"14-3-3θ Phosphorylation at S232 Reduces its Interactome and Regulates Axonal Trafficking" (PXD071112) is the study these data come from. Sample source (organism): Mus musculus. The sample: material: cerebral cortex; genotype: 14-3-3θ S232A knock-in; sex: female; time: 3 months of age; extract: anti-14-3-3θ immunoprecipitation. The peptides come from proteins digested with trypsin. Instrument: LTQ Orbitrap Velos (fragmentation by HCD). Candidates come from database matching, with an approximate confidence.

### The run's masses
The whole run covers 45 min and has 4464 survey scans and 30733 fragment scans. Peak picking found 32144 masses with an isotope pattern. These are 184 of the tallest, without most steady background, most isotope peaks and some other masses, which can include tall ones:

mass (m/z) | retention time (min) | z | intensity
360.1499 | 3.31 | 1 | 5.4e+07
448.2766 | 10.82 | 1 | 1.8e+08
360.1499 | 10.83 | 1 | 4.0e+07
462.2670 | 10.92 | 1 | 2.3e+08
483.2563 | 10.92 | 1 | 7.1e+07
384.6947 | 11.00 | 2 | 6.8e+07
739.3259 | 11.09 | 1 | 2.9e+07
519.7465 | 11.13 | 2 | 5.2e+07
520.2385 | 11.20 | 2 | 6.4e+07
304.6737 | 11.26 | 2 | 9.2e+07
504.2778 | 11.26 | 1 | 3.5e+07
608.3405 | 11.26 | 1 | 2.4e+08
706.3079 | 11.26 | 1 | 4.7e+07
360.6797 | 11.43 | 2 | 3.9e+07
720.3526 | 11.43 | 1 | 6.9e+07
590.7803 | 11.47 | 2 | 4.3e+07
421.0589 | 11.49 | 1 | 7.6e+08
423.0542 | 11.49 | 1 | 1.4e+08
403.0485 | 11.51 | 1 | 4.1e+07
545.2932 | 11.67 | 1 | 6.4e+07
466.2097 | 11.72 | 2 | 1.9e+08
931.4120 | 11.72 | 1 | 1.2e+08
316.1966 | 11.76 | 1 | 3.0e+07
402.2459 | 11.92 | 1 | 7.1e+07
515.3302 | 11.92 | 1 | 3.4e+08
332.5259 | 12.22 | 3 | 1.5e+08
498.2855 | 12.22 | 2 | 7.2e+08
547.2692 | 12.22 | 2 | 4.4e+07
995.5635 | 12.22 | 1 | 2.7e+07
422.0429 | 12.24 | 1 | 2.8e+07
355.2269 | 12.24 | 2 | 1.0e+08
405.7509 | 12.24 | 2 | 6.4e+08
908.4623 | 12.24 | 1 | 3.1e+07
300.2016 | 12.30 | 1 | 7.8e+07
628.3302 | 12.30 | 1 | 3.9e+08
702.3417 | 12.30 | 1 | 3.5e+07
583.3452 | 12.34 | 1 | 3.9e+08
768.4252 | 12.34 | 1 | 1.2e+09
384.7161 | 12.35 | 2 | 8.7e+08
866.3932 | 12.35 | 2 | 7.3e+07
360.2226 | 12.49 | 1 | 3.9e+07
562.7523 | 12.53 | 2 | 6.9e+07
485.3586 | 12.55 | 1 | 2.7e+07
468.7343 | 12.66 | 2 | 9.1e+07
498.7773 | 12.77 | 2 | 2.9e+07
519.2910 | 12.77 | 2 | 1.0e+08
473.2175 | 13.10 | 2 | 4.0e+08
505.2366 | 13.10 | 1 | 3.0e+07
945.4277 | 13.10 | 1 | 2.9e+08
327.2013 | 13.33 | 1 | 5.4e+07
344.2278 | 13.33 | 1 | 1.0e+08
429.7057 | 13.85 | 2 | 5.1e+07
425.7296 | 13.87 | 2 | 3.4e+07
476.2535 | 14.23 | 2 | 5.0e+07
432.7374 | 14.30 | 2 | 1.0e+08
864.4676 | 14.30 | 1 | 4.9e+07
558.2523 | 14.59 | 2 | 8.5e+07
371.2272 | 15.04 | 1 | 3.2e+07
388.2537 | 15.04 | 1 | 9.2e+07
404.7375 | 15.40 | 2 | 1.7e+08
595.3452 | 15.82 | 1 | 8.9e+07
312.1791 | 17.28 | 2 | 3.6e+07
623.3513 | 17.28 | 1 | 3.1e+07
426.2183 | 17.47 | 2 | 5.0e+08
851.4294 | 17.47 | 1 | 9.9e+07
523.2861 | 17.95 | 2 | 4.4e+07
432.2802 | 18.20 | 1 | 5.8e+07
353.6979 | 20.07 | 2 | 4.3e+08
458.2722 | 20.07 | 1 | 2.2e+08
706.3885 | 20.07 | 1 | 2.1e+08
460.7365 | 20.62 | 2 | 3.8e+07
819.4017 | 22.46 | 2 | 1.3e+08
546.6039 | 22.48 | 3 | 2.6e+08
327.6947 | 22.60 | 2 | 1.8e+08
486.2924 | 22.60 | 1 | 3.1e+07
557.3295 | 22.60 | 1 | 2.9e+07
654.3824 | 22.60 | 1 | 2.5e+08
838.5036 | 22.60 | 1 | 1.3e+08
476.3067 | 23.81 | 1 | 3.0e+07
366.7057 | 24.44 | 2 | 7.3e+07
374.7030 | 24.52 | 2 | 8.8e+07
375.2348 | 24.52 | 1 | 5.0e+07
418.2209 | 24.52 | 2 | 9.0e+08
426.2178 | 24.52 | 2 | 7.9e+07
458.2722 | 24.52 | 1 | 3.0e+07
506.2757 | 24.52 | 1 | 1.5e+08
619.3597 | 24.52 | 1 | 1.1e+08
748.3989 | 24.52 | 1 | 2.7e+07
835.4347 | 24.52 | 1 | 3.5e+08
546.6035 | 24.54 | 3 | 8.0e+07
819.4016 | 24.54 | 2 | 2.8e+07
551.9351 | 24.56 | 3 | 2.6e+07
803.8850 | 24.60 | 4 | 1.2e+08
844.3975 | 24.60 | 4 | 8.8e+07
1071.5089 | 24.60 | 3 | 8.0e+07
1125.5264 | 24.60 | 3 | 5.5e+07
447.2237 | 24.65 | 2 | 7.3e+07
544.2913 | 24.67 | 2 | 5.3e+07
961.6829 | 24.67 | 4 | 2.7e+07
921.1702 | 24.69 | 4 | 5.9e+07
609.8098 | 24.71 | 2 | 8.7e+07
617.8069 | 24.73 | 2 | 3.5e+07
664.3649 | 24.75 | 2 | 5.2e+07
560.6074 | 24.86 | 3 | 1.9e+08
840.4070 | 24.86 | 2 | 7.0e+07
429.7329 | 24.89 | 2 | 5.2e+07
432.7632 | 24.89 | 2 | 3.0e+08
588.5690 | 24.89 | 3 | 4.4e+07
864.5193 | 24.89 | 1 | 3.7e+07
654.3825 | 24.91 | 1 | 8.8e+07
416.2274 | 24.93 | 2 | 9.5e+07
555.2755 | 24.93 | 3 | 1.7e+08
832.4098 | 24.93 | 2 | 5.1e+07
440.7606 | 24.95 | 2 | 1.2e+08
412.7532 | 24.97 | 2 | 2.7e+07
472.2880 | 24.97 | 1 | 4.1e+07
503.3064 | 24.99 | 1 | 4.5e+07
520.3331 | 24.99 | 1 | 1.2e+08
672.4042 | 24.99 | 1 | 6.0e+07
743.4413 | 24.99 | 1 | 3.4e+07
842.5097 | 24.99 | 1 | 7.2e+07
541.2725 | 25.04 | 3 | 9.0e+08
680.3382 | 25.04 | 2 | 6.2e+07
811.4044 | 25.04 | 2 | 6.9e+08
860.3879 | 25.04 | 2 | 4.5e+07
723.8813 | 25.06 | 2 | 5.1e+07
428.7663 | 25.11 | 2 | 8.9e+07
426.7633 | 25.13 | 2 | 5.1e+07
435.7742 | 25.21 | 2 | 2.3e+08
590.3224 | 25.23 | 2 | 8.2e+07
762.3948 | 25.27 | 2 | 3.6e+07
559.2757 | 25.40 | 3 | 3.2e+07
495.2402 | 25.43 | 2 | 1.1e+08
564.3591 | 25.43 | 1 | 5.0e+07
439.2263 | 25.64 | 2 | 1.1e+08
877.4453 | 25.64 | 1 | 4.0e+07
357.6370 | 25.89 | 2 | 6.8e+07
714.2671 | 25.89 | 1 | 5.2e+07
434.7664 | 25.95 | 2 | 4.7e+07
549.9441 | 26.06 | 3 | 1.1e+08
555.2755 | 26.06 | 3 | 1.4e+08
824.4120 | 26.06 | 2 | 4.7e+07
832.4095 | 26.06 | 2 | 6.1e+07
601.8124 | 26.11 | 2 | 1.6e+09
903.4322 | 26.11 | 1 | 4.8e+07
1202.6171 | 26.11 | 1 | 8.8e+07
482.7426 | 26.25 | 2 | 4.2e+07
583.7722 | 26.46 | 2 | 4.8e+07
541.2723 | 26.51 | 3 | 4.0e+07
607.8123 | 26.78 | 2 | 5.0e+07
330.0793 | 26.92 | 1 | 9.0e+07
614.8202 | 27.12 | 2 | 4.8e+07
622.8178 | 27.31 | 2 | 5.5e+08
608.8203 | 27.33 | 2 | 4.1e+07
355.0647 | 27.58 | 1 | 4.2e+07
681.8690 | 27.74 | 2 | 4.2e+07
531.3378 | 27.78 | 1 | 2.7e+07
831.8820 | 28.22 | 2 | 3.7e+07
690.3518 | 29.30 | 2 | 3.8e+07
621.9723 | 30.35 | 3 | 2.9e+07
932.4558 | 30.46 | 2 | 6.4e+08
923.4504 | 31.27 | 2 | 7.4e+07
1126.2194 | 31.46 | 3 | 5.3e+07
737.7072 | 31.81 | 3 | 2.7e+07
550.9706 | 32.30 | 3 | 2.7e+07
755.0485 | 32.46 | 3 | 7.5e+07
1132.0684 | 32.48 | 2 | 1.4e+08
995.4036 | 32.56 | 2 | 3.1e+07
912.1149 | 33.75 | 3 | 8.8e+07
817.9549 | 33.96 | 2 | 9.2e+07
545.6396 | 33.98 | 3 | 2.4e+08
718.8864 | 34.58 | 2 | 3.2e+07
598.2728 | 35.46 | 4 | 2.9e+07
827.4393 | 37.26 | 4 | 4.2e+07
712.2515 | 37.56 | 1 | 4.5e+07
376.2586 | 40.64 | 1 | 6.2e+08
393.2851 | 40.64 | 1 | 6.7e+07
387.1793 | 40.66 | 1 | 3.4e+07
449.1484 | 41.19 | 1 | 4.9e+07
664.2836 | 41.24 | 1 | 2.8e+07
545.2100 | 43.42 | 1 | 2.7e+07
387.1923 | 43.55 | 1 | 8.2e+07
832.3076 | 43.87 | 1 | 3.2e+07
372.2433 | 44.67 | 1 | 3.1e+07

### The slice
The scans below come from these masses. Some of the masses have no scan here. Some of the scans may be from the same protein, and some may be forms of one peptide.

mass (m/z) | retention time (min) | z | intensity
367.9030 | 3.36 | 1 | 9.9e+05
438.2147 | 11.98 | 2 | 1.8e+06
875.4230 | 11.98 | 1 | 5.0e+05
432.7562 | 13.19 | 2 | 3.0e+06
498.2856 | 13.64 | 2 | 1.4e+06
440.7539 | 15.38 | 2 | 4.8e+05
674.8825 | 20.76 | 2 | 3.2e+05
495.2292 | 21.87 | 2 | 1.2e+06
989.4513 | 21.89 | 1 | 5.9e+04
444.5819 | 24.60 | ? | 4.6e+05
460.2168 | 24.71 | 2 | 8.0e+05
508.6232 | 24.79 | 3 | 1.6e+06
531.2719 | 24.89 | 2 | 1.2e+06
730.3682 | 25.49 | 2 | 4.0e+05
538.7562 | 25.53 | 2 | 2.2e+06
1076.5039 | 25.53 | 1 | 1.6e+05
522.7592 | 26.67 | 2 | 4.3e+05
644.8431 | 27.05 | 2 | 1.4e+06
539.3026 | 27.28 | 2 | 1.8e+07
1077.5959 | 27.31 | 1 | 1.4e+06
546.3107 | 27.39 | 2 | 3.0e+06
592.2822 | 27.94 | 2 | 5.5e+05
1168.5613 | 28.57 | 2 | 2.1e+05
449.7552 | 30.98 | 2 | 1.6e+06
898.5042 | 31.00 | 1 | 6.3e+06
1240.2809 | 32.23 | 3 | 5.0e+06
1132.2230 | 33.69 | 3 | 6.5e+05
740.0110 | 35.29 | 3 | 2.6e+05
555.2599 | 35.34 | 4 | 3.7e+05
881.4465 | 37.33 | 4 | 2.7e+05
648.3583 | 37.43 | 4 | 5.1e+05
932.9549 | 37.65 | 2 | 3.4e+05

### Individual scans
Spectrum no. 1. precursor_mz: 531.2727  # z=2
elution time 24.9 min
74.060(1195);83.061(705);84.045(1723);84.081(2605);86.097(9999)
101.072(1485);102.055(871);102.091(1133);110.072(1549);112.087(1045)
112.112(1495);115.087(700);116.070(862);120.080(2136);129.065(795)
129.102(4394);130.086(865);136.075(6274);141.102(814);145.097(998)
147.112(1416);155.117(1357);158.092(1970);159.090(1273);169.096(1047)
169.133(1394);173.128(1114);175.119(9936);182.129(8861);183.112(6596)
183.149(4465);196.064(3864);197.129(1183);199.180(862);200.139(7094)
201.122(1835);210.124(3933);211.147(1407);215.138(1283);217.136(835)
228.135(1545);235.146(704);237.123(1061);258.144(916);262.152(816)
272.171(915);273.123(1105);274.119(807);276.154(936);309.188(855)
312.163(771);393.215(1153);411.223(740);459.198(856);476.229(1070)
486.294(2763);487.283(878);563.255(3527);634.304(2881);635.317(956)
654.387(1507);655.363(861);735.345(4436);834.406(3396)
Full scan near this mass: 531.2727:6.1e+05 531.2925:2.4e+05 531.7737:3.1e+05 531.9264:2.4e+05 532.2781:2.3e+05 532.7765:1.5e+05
Best hit: QVVTASWDR
Reliability: 99%
Source protein: WD repeat-containing protein 37 (Wdr37, Q8CBE3)
Interpreted peaks: 175.119: y1 | 476.229: y3 | 563.255: y4 | 634.304: y5 | 735.345: y6 | 834.406: y7 | 228.135: b2 | 158.092: y1-NH3 | 273.123: y2-NH3 | 459.198: y3-NH3 | 210.124: b2-H2O | 309.188: b3-H2O | 411.223: b4-NH3 | 101.072: a1 | 200.139: a2 | 74.060: imm(T) | 84.045: imm(Q-NH3) | 112.087: imm(R-NH3) | 159.090: imm(W)

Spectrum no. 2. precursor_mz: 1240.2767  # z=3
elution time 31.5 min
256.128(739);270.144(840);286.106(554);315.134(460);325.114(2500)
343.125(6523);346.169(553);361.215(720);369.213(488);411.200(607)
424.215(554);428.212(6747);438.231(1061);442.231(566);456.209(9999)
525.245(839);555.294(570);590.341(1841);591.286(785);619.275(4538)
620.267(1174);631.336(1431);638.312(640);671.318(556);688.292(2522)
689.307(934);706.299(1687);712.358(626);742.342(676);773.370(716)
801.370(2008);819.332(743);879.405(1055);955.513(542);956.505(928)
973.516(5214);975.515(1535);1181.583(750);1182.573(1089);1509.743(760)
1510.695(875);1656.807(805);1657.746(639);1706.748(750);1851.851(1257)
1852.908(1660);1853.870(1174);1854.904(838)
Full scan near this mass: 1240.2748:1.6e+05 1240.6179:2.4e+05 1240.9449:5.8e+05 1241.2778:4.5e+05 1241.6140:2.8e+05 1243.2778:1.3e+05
Best hit: Q[Ammonia-loss]SSGLYSLSSVVSVTSSSQPVTC[Carbamidomethyl]NVAHPATNTKVDK
Reliability: 35%
Interpreted peaks: 361.215: y3 | 590.341: y5 | 973.516: y9 | 286.106: b3 | 343.125: b4 | 456.209: b5 | 619.275: b6 | 706.299: b7 | 955.513: y9-H2O | 956.505: y9-NH3 | 325.114: b4-H2O | 688.292: b7-H2O | 801.370: b8-H2O | 428.212: a5 | 270.144: int(PAT) | 671.318: int(PVTC[Carbamidomethyl]NV)

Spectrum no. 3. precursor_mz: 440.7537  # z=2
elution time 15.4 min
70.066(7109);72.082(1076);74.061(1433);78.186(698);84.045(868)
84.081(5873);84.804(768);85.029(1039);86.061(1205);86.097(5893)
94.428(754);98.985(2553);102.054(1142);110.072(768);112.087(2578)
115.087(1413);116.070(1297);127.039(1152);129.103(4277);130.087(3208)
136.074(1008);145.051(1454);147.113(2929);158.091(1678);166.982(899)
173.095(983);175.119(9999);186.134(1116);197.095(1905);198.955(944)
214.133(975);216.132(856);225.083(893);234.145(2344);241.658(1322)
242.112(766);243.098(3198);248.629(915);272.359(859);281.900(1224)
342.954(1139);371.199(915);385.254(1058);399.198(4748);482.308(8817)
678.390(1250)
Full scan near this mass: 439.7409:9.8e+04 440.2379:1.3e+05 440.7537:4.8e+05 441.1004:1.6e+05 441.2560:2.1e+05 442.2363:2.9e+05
Best hit: P[Oxidation]ERPPIR
Reliability: 30%
Source protein: Serine/threonine-protein phosphatase 2A regulatory subunit B'' subunit delta (Ppp2r3d, Q9Z176), if the peptide is right
Interpreted peaks: 175.119: y1 | 385.254: y3 | 482.308: y4 | 241.658: y4 2+ | 243.098: b2 | 399.198: b3 | 248.629: b4 2+ | 158.091: y1-NH3 | 86.061: a1 | 371.199: a3 | 70.066: imm(P) | 84.045: imm(E-H2O) | 86.097: imm(L/I) | 102.054: imm(E) | 112.087: imm(R-NH3)

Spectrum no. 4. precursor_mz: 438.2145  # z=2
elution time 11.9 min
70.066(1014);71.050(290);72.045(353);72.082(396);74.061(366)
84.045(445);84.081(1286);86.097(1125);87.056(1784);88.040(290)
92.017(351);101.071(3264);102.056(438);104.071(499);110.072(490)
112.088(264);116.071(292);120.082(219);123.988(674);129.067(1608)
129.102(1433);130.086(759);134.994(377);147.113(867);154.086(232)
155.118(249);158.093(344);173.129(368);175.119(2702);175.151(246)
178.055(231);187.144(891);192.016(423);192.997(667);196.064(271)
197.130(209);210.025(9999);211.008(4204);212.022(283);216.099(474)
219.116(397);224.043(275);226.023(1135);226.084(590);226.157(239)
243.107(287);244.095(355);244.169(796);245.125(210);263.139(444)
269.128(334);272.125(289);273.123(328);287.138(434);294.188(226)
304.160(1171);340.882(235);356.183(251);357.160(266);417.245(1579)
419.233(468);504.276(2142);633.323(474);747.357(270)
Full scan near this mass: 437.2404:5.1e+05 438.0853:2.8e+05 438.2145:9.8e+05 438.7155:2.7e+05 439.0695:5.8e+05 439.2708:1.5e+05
Best hit: GANESLER
Reliability: 99%
Source protein: Alpha-internexin (Ina, P46660)
Interpreted peaks: 175.119: y1 | 304.160: y2 | 417.245: y3 | 504.276: y4 | 633.323: y5 | 747.357: y6 | 129.067: b2 | 243.107: b3 | 158.093: y1-NH3 | 287.138: y2-NH3 | 226.084: b3-NH3 | 101.071: a2 | 84.045: imm(E-H2O) | 86.097: imm(L/I) | 87.056: imm(N) | 102.056: imm(E) | 112.088: imm(R-NH3)

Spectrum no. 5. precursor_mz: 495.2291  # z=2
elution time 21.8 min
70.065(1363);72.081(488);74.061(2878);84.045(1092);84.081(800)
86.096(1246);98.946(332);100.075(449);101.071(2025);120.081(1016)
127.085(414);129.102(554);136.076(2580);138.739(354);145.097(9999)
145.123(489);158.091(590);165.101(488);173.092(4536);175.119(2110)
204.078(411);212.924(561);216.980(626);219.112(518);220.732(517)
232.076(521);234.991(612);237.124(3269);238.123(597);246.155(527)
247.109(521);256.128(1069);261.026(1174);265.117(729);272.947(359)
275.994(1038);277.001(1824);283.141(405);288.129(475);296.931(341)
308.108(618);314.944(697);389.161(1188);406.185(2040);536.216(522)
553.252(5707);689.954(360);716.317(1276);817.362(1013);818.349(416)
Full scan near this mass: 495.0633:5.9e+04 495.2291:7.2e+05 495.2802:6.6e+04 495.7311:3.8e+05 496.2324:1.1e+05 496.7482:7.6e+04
Best hit: TATYFC[Carbamidomethyl]AR
Reliability: 99%
Interpreted peaks: 175.119: y1 | 246.155: y2 | 406.185: y3 | 553.252: y4 | 716.317: y5 | 817.362: y6 | 173.092: b2 | 158.091: y1-NH3 | 389.161: y3-NH3 | 256.128: b3-H2O | 74.061: a1 | 145.097: a2 | 204.078: int(C[Carbamidomethyl]A-CO) | 232.076: int(C[Carbamidomethyl]A) | 237.124: int(TY-CO) | 247.109: int(TY-H2O) | 265.117: int(TY) | 308.108: int(FC[Carbamidomethyl]) | 120.081: imm(F) | 136.076: imm(Y)

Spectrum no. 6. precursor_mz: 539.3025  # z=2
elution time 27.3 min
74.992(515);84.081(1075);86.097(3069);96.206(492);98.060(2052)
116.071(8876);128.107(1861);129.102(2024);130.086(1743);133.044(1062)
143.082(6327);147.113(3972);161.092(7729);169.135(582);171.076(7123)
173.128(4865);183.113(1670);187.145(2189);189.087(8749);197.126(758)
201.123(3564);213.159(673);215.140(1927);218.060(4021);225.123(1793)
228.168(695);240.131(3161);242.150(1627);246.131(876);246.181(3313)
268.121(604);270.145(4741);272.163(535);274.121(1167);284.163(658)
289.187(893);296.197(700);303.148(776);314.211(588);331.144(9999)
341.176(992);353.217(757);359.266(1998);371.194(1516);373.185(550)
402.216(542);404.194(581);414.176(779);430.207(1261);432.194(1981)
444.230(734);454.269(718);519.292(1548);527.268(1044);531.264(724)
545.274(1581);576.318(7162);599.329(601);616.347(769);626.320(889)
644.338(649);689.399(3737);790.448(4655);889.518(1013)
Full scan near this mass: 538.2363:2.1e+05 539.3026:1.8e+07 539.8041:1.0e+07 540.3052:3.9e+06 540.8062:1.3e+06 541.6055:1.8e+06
Best hit: TSSLLAC[Carbamidomethyl]VVK
Reliability: 99%
Source protein: Protein transport protein Sec31B (Sec31b, Q3TZ89)
Interpreted peaks: 147.113: y1 | 246.181: y2 | 576.318: y5 | 689.399: y6 | 889.518: y8 | 189.087: b2 | 129.102: y1-H2O | 130.086: y1-NH3 | 228.168: y2-H2O | 171.076: b2-H2O | 371.194: b4-H2O | 161.092: a2 | 331.144: int(AC[Carbamidomethyl]V) | 444.230: int(LAC[Carbamidomethyl]V) | 84.081: imm(K-NH3) | 86.097: imm(L/I) | 133.044: imm(C(cam))

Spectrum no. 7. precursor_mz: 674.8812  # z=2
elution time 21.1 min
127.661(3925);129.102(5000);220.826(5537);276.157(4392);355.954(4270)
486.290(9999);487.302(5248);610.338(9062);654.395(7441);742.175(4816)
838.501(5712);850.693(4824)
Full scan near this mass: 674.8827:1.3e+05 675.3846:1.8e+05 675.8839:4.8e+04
Best hit: KITN[Deamidated]LKITC[Carbamidomethyl]EK
Reliability: 30%
Other possibilities: KITNLKITC[Carbamidomethyl]EK as its M+1 isotope - 10%
The extra dalton could be deamidation or an isotope peak.
Source protein: Girdin (Ccdc88a, Q5SNZ0), if the peptide is right
Interpreted peaks under the best match: 276.157: y2 | 129.102: y1-H2O

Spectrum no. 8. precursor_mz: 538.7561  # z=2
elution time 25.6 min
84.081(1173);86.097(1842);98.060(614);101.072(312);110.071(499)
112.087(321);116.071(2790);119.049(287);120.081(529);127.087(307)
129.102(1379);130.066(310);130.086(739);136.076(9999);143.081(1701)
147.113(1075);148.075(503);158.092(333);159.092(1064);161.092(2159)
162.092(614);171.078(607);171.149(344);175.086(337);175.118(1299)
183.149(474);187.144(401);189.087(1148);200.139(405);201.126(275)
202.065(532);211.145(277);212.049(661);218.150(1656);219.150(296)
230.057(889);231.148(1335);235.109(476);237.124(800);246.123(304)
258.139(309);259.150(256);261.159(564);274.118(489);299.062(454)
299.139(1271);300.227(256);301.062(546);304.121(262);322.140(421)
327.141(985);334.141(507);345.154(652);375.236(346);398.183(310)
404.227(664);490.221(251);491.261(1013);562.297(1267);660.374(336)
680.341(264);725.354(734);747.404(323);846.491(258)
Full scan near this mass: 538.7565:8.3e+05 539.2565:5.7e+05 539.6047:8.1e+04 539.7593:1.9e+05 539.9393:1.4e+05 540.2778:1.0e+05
Best hit: STYYASWAK
Reliability: 99%
Interpreted peaks: 147.113: y1 | 218.150: y2 | 404.227: y3 | 491.261: y4 | 562.297: y5 | 725.354: y6 | 189.087: b2 | 129.102: y1-H2O | 130.086: y1-NH3 | 200.139: y2-H2O | 201.126: y2-NH3 | 171.078: b2-H2O | 334.141: b3-H2O | 161.092: a2 | 235.109: int(YA) | 246.123: int(SW-CO) | 274.118: int(SW) | 322.140: int(YAS) | 345.154: int(ASW) | 84.081: imm(K-NH3) | 136.076: imm(Y) | 159.092: imm(W)

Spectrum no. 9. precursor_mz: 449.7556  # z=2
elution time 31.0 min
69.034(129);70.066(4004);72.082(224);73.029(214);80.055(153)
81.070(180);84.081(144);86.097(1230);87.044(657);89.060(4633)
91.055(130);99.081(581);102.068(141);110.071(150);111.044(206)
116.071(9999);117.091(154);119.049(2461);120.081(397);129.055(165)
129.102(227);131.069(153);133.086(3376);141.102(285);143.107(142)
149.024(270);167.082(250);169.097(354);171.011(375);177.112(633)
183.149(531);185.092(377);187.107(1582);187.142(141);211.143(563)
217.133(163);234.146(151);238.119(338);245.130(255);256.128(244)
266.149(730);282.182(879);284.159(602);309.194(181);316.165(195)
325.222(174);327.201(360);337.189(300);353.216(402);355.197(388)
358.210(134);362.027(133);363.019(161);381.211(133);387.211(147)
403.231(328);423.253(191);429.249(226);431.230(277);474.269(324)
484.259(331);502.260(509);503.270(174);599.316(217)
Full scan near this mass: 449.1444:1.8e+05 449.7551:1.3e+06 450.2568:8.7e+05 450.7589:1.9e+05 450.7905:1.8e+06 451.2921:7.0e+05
Best hit: APSVFPLAP
Reliability: 99%
Interpreted peaks: 116.071: y1 | 187.107: y2 | 169.097: b2 | 256.128: b3 | 355.197: b4 | 502.260: b5 | 599.316: b6 | 282.182: y3-H2O | 238.119: b3-H2O | 337.189: b4-H2O | 484.259: b5-H2O | 141.102: a2 | 327.201: a4 | 474.269: a5 | 167.082: int(PS-H2O) | 183.149: int(PL-CO) | 185.092: int(PS) | 211.143: int(PL) | 217.133: int(FP-CO) | 245.130: int(FP) | 266.149: int(PSV-H2O) | 284.159: int(PSV) | 358.210: int(FPL) | 429.249: int(FPLA) | 431.230: int(PSVF) | 70.066: imm(P) | 72.082: imm(V) | 86.097: imm(L/I) | 120.081: imm(F)

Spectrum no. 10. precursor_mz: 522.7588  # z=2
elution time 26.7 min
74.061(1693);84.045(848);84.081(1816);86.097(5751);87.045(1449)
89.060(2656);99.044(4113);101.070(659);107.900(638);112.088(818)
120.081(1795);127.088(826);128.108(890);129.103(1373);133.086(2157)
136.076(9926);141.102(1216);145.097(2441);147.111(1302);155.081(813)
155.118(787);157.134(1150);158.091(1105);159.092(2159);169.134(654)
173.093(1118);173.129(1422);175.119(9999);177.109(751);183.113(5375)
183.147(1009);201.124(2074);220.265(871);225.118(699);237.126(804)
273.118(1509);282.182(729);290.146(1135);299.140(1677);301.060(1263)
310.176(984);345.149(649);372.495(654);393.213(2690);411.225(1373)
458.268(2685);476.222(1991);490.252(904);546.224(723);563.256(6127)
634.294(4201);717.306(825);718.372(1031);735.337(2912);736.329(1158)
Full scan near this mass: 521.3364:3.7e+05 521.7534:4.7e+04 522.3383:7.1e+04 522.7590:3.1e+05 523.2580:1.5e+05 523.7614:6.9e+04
Compared with scan 1, this peptide measures about 17.03 Da lighter. Recurring here: scan 1's y1, y3, y4, y5 and y6.
Best hit: [Gln->pyro-Glu]-QVVTASWDR
Reliability: 99%
Source protein: WD repeat-containing protein 37 (Wdr37, Q8CBE3)
Interpreted peaks: 175.119: y1 | 290.146: y2 | 476.222: y3 | 563.256: y4 | 634.294: y5 | 735.337: y6 | 310.176: b3 | 411.225: b4 | 158.091: y1-NH3 | 273.118: y2-NH3 | 393.213: b4-H2O | 84.045: a1 | 183.113: a2 | 282.182: a3 | 145.097: int(TA-CO) | 155.081: int(TA-H2O) | 173.093: int(TA) | 173.129: int(VT-CO) | 201.124: int(VT) | 74.061: imm(T) | 101.070: imm(Q) | 112.088: imm(R-NH3) | 159.092: imm(W)

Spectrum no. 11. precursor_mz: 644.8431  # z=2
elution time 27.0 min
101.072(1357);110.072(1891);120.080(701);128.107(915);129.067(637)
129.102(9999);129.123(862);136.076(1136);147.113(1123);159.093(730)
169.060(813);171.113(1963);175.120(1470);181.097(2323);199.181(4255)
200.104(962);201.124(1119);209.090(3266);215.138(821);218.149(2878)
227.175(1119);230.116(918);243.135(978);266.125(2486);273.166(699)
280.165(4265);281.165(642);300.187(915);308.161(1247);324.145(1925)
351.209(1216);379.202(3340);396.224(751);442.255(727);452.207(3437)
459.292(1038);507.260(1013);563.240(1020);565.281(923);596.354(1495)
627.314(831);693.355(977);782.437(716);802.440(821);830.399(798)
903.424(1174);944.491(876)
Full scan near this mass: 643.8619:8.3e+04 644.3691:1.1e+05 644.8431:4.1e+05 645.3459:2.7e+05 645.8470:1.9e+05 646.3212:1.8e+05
Best hit: [Gln->pyro-Glu]-QPVAQWHQLKA
Reliability: 99%
Source protein: Synaptotagmin-7 (Syt7, A0A498WGM0)
Interpreted peaks: 218.149: y2 | 459.292: y4 | 596.354: y5 | 782.437: y6 | 209.090: b2 | 308.161: b3 | 379.202: b4 | 507.260: b5 | 830.399: b7 | 201.124: y2-NH3 | 181.097: a2 | 280.165: a3 | 396.224: int(PVAQ) | 452.207: int(QWH) | 101.072: imm(Q) | 110.072: imm(H) | 159.093: imm(W)

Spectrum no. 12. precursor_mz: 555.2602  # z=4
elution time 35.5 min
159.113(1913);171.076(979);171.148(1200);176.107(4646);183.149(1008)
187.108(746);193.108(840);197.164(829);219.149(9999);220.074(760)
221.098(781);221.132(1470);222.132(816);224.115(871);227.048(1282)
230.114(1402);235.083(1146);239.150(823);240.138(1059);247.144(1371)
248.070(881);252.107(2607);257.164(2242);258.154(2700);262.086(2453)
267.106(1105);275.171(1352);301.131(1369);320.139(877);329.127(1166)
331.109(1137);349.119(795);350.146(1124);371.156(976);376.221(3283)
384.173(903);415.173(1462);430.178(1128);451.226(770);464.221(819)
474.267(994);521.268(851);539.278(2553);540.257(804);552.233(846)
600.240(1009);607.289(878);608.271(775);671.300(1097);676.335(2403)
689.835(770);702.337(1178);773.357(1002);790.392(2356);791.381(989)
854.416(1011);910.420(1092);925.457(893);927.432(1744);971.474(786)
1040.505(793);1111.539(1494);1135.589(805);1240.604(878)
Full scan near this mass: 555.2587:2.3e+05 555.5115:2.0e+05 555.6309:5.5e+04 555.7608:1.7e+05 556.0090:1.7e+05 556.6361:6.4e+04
Best hit: VFTC[Carbamidomethyl]SVM[Oxidation]HEALHNHYTQK
Reliability: 90%
Interpreted peaks: 275.171: y2 | 376.221: y3 | 539.278: y4 | 676.335: y5 | 790.392: y6 | 927.432: y7 | 464.221: y7 2+ | 1240.604: y10 | 247.144: b2 | 521.268: y4-H2O | 773.357: y6-NH3 | 910.420: y7-NH3 | 219.149: a2 | 331.109: int(TC[Carbamidomethyl]S-H2O) | 349.119: int(TC[Carbamidomethyl]S) | 415.173: int(NHY) | 451.226: int(HEAL) | 552.233: int(HNHY)

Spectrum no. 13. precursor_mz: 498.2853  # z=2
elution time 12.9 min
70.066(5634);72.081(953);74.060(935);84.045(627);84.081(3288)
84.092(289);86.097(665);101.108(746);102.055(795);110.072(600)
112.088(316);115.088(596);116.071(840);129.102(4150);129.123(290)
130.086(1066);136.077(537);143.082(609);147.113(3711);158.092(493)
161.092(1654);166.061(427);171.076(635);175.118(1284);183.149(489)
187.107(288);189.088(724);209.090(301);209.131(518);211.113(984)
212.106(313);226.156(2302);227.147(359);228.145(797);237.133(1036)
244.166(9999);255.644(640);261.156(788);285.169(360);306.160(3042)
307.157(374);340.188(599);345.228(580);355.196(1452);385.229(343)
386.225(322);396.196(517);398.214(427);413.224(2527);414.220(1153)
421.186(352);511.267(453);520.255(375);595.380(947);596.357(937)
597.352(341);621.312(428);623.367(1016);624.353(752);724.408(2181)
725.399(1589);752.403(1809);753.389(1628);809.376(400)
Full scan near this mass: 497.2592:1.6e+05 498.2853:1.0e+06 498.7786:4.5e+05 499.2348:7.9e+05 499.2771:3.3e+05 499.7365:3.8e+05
Best hit: ARGQPLEPK
Reliability: 99%
Interpreted peaks: 147.113: y1 | 244.166: y2 | 228.145: b2 | 285.169: b3 | 413.224: b4 | 255.644: b5 2+ | 623.367: b6 | 752.403: b7 | 129.102: y1-H2O | 130.086: y1-NH3 | 226.156: y2-H2O | 355.196: y3-H2O | 396.196: b4-NH3 | 385.229: a4 | 724.408: a7 | 340.188: int(PLE) | 70.066: imm(P) | 84.045: imm(E-H2O) | 84.081: imm(K-NH3) | 86.097: imm(L/I) | 101.108: imm(K) | 102.055: imm(E) | 112.088: imm(R-NH3)

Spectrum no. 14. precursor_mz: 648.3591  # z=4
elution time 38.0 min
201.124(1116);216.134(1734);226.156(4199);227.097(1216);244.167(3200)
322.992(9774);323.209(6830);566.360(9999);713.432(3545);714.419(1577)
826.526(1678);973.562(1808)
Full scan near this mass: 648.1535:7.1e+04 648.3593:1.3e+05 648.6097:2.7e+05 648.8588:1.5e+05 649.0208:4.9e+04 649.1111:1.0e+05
Best hit: SKPTC[Carbamidomethyl]PPPELLGGPSVFIFPPKPK
Reliability: 60%
Interpreted peaks: 244.167: y2 | 566.360: y5 | 713.432: y6 | 826.526: y7 | 216.134: b2 | 226.156: y2-H2O | 323.209: int(PPK)

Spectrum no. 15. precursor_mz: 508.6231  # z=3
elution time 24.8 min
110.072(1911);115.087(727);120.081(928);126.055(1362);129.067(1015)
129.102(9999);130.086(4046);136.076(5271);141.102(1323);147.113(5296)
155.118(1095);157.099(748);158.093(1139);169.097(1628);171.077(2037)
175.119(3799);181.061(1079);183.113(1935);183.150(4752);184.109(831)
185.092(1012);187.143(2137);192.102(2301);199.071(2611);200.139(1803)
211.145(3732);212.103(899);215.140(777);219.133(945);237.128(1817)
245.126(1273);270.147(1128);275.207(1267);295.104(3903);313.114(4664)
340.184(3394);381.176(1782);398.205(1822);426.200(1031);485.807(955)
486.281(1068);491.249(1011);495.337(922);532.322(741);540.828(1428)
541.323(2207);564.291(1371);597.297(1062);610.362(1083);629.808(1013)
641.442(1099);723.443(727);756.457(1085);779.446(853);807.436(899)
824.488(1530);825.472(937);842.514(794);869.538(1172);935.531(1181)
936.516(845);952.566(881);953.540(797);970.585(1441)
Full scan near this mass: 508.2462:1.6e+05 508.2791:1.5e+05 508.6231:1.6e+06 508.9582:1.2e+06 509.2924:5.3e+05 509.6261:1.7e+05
Best hit: [Gln->pyro-Glu]-QSNIQTLDRPIKK
Reliability: 99%
Source protein: BTB/POZ domain-containing protein KCTD16 (Kctd16, Q5DTY9)
Interpreted peaks: 147.113: y1 | 275.207: y2 | 641.442: y5 | 485.807: y8 2+ | 199.071: b2 | 313.114: b3 | 426.200: b4 | 129.102: y1-H2O | 130.086: y1-NH3 | 540.828: y9-H2O 2+ | 541.323: y9-NH3 2+ | 181.061: b2-H2O | 295.104: b3-H2O | 171.077: a2 | 398.205: a4 | 495.337: int(RPIK)

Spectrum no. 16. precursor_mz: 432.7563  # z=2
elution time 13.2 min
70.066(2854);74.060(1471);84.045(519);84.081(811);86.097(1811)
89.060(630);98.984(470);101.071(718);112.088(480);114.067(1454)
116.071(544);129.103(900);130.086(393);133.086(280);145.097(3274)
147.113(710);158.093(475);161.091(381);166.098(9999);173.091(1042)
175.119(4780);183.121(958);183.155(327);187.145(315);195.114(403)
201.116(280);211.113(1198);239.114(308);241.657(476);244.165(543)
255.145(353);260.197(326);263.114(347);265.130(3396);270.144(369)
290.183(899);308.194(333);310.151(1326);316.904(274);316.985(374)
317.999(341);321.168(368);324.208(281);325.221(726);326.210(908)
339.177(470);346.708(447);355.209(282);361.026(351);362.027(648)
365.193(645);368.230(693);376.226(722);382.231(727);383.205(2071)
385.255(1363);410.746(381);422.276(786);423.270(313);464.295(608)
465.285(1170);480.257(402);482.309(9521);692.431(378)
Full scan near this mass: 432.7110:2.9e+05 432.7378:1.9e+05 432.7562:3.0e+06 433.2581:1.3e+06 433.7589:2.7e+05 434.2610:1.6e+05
Best hit: PERPPIR
Reliability: 50%
Source protein: Serine/threonine-protein phosphatase 2A regulatory subunit B'' subunit delta (Ppp2r3d, Q9Z176), if the peptide is right
Interpreted peaks: 175.119: y1 | 385.255: y3 | 482.309: y4 | 241.657: y4 2+ | 383.205: b3 | 480.257: b4 | 158.093: y1-NH3 | 368.230: y3-NH3 | 464.295: y4-H2O | 465.285: y4-NH3 | 365.193: b3-H2O | 355.209: a3 | 308.194: int(PPI) | 70.066: imm(P) | 84.045: imm(E-H2O) | 86.097: imm(L/I) | 112.088: imm(R-NH3)

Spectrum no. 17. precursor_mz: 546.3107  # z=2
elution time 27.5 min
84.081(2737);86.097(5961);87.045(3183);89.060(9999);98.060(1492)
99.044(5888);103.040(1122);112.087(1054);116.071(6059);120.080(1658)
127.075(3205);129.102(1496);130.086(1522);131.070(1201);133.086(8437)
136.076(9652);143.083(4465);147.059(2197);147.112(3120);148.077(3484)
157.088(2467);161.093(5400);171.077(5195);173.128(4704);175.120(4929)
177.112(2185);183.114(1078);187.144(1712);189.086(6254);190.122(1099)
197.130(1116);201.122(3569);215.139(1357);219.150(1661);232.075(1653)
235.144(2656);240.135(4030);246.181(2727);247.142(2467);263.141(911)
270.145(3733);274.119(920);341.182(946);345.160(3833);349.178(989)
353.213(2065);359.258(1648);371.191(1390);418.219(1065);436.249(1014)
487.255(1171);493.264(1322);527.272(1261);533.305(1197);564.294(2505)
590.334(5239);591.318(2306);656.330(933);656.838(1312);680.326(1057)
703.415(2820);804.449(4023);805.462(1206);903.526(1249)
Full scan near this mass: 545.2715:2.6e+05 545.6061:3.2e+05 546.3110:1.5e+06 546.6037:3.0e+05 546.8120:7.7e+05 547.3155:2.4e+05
Relative to scan 6, the neutral mass is about 14.02 Da heavier. Recurring here: that scan's b2, y1 and y2. Shifted by that mass: scan 6's y5 to 590.334, y6 to 703.415, y8 to 903.526.
Best hit: TSSLLAC[Propionamide]VVK
Reliability: 70%
Source protein: Protein transport protein Sec31B (Sec31b, Q3TZ89), if the peptide is right
Interpreted peaks: 147.112: y1 | 246.181: y2 | 590.334: y5 | 703.415: y6 | 903.526: y8 | 189.086: b2 | 129.102: y1-H2O | 130.086: y1-NH3 | 171.077: b2-H2O | 371.191: b4-H2O | 161.093: a2 | 345.160: int(AC[Propionamide]V) | 84.081: imm(K-NH3) | 86.097: imm(L/I)

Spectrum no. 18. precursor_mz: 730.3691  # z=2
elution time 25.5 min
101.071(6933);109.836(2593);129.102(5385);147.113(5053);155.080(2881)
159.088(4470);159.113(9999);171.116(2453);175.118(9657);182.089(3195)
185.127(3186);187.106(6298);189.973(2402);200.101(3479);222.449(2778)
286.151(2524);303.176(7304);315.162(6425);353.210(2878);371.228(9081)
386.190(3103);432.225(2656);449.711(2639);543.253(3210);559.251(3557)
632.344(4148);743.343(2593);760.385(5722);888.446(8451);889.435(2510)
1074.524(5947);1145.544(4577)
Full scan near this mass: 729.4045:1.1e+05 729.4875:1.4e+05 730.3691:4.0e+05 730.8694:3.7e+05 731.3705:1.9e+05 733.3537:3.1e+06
Best hit: SVQAWQQTVEQR
Reliability: 99%
Source protein: Centrosomal protein of 97 kDa (Cep97, Q9CZ62)
Interpreted peaks: 175.118: y1 | 303.176: y2 | 760.385: y6 | 888.446: y7 | 1074.524: y8 | 187.106: b2 | 315.162: b3 | 286.151: y2-NH3 | 159.113: a2 | 200.101: int(QA) | 101.071: imm(Q) | 159.088: imm(W)

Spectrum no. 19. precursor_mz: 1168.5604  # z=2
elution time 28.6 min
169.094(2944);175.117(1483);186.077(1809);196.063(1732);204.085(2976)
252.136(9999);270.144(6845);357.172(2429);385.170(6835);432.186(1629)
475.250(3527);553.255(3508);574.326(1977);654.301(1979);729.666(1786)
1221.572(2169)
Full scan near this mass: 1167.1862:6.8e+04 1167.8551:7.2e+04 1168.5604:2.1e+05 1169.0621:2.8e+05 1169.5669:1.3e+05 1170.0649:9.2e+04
Best hit: no confident match

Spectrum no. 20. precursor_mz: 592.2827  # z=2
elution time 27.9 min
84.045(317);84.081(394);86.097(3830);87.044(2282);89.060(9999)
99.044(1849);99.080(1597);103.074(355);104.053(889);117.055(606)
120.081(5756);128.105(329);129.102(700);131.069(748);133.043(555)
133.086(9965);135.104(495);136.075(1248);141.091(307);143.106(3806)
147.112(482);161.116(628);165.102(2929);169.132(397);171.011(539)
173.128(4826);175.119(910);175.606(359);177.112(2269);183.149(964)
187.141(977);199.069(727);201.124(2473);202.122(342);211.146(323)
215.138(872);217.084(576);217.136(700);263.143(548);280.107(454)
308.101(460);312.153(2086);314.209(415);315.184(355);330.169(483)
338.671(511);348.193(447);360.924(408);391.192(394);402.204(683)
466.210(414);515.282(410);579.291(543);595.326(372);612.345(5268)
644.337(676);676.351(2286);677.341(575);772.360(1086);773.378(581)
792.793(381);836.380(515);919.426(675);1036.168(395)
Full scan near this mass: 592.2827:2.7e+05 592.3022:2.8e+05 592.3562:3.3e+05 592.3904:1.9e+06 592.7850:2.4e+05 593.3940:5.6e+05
Best hit: SLFC[Carbamidomethyl]PLSM[Oxidation]GR
Reliability: 99%
Source protein: SH2 domain-containing protein 5 (Sh2d5, Q8JZW5)
Interpreted peaks: 175.119: y1 | 466.210: y4 | 579.291: y5 | 676.351: y6 | 836.380: y7 | 201.124: b2 | 348.193: b3 | 612.345: y6-CH4SO | 330.169: y6-NH3 2+ | 173.128: a2 | 86.097: imm(L/I) | 104.053: imm(M) | 120.081: imm(F) | 133.043: imm(C(cam))

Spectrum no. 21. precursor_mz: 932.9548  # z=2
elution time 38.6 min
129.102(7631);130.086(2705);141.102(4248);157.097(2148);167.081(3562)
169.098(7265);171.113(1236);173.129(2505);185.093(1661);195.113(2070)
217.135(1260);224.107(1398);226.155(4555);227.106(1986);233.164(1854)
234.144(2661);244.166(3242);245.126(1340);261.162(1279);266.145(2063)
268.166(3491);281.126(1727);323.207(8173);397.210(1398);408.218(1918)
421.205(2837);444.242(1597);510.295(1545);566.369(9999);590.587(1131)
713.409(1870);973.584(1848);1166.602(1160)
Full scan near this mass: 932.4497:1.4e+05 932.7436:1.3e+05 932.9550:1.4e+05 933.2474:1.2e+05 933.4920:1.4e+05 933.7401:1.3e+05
Best hit: KDSLYKDAMQYASESK as its M+1 isotope
Reliability: 60%
Source protein: Clathrin heavy chain 1 (Cltc, Q68FD5), if the peptide is right
Interpreted peaks: 234.144: y2 | 444.242: b4 | 129.102: y1-H2O | 130.086: y1-NH3 | 227.106: b2-NH3

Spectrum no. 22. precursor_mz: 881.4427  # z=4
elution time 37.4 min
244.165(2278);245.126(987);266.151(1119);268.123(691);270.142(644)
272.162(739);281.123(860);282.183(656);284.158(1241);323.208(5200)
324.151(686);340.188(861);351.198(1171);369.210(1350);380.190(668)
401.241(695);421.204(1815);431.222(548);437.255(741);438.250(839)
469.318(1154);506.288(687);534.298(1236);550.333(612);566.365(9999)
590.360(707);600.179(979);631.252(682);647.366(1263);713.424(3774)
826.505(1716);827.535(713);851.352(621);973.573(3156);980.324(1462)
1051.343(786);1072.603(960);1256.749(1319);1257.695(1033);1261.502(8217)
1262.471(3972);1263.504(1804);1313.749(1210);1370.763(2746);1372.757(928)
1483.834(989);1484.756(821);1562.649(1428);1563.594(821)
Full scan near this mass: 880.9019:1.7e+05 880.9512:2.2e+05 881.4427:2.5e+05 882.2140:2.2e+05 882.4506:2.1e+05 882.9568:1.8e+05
Best hit: TVERKC[Carbamidomethyl]C[Carbamidomethyl]VEC[Carbamidomethyl]PPC[Carbamidomethyl]PAPPVAGPSVFLFPPKPK as its M+1 isotope
Reliability: 90%
Source protein: IgG2 (IGHG2, A0A4E9G461)
Interpreted peaks: 244.165: y2 | 469.318: y4 | 566.365: y5 | 713.424: y6 | 826.505: y7 | 973.573: y8 | 1256.749: y11 | 1313.749: y12 | 1483.834: y14 | 266.151: int(PAP) | 284.158: int(PSV) | 323.208: int(PPK)

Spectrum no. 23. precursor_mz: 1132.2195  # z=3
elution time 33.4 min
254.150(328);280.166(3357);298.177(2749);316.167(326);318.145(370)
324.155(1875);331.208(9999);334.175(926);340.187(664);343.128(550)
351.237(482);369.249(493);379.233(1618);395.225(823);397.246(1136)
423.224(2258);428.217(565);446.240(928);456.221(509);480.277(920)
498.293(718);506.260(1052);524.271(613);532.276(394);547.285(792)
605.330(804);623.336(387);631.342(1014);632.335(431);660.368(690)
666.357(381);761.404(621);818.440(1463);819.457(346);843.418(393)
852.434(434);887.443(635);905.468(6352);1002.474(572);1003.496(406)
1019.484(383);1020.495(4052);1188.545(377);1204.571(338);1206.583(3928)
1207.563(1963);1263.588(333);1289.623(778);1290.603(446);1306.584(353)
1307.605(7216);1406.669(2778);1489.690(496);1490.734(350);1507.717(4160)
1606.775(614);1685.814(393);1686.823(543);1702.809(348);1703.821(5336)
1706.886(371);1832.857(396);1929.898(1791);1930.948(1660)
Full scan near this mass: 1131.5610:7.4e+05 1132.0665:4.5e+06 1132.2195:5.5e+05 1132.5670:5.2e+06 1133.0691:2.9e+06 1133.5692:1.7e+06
Best hit: EPVLHRGLPSSASDM[Oxidation]SLQ[Ammonia-loss]TEEQWEAGRSGIK
Reliability: 30%
Source protein: Protein bassoon (Bsn, O88737), if the peptide is right
Interpreted peaks: 1490.734: y13 | 395.225: b7 2+ | 666.357: b13 2+ | 1003.496: b19 2+ | 298.177: a3

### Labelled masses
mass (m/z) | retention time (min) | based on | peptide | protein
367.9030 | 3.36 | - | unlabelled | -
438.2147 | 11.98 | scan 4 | GANESLER | Ina
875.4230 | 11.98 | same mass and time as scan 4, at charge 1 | GANESLER | Ina
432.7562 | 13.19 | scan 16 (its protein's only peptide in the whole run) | PERPPIR (only a guess) | Ppp2r3d, if the peptide is right (rests on one peptide)
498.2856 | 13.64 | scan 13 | ARGQPLEPK | -
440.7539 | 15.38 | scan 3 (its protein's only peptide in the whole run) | P[Oxidation]ERPPIR (only a guess) | Ppp2r3d, if the peptide is right (rests on one peptide)
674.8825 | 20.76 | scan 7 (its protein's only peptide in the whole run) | KITN[Deamidated]LKITC[Carbamidomethyl]EK (only a guess) | Ccdc88a, if the peptide is right (rests on one peptide)
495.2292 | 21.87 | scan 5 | TATYFC[Carbamidomethyl]AR | -
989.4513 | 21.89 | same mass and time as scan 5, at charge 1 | TATYFC[Carbamidomethyl]AR | -
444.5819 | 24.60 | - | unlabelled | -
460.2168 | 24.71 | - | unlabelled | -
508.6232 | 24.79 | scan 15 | [Gln->pyro-Glu]-QSNIQTLDRPIKK | Kctd16
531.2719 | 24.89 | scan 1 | QVVTASWDR | Wdr37
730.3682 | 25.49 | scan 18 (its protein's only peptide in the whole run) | SVQAWQQTVEQR | Cep97 (rests on one peptide)
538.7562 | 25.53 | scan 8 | STYYASWAK | -
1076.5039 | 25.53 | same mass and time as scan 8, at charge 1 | STYYASWAK | -
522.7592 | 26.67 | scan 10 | [Gln->pyro-Glu]-QVVTASWDR | Wdr37
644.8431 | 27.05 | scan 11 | [Gln->pyro-Glu]-QPVAQWHQLKA | Syt7
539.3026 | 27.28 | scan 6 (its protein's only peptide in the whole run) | TSSLLAC[Carbamidomethyl]VVK | Sec31b (rests on one peptide)
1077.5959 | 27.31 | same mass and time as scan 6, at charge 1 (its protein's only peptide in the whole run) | TSSLLAC[Carbamidomethyl]VVK | Sec31b (rests on one peptide)
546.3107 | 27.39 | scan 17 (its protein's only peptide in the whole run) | TSSLLAC[Propionamide]VVK (uncertain) | Sec31b, if the peptide is right (rests on one peptide)
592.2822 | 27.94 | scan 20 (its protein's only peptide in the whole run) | SLFC[Carbamidomethyl]PLSM[Oxidation]GR | Sh2d5 (rests on one peptide)
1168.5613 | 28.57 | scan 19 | unlabelled | -
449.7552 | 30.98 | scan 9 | APSVFPLAP | -
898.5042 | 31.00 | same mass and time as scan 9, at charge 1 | APSVFPLAP | -
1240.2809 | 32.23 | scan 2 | Q[Ammonia-loss]SSGLYSLSSVVSVTSSSQPVTC[Carbamidomethyl]NVAHPATNTKVDK (only a guess) | -
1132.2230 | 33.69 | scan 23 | EPVLHRGLPSSASDM[Oxidation]SLQ[Ammonia-loss]TEEQWEAGRSGIK (only a guess) | Bsn, if the peptide is right
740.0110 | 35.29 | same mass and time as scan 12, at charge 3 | VFTC[Carbamidomethyl]SVM[Oxidation]HEALHNHYTQK | -
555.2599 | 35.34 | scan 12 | VFTC[Carbamidomethyl]SVM[Oxidation]HEALHNHYTQK | -
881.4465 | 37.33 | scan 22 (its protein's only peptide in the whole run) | TVERKC[Carbamidomethyl]C[Carbamidomethyl]VEC[Carbamidomethyl]PPC[Carbamidomethyl]PAPPVAGPSVFLFPPKPK as its M+1 isotope | IGHG2 (rests on one peptide)
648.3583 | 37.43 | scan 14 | SKPTC[Carbamidomethyl]PPPELLGGPSVFIFPPKPK (uncertain) | -
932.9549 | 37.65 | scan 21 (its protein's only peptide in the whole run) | KDSLYKDAMQYASESK as its M+1 isotope (uncertain) | Cltc, if the peptide is right (rests on one peptide)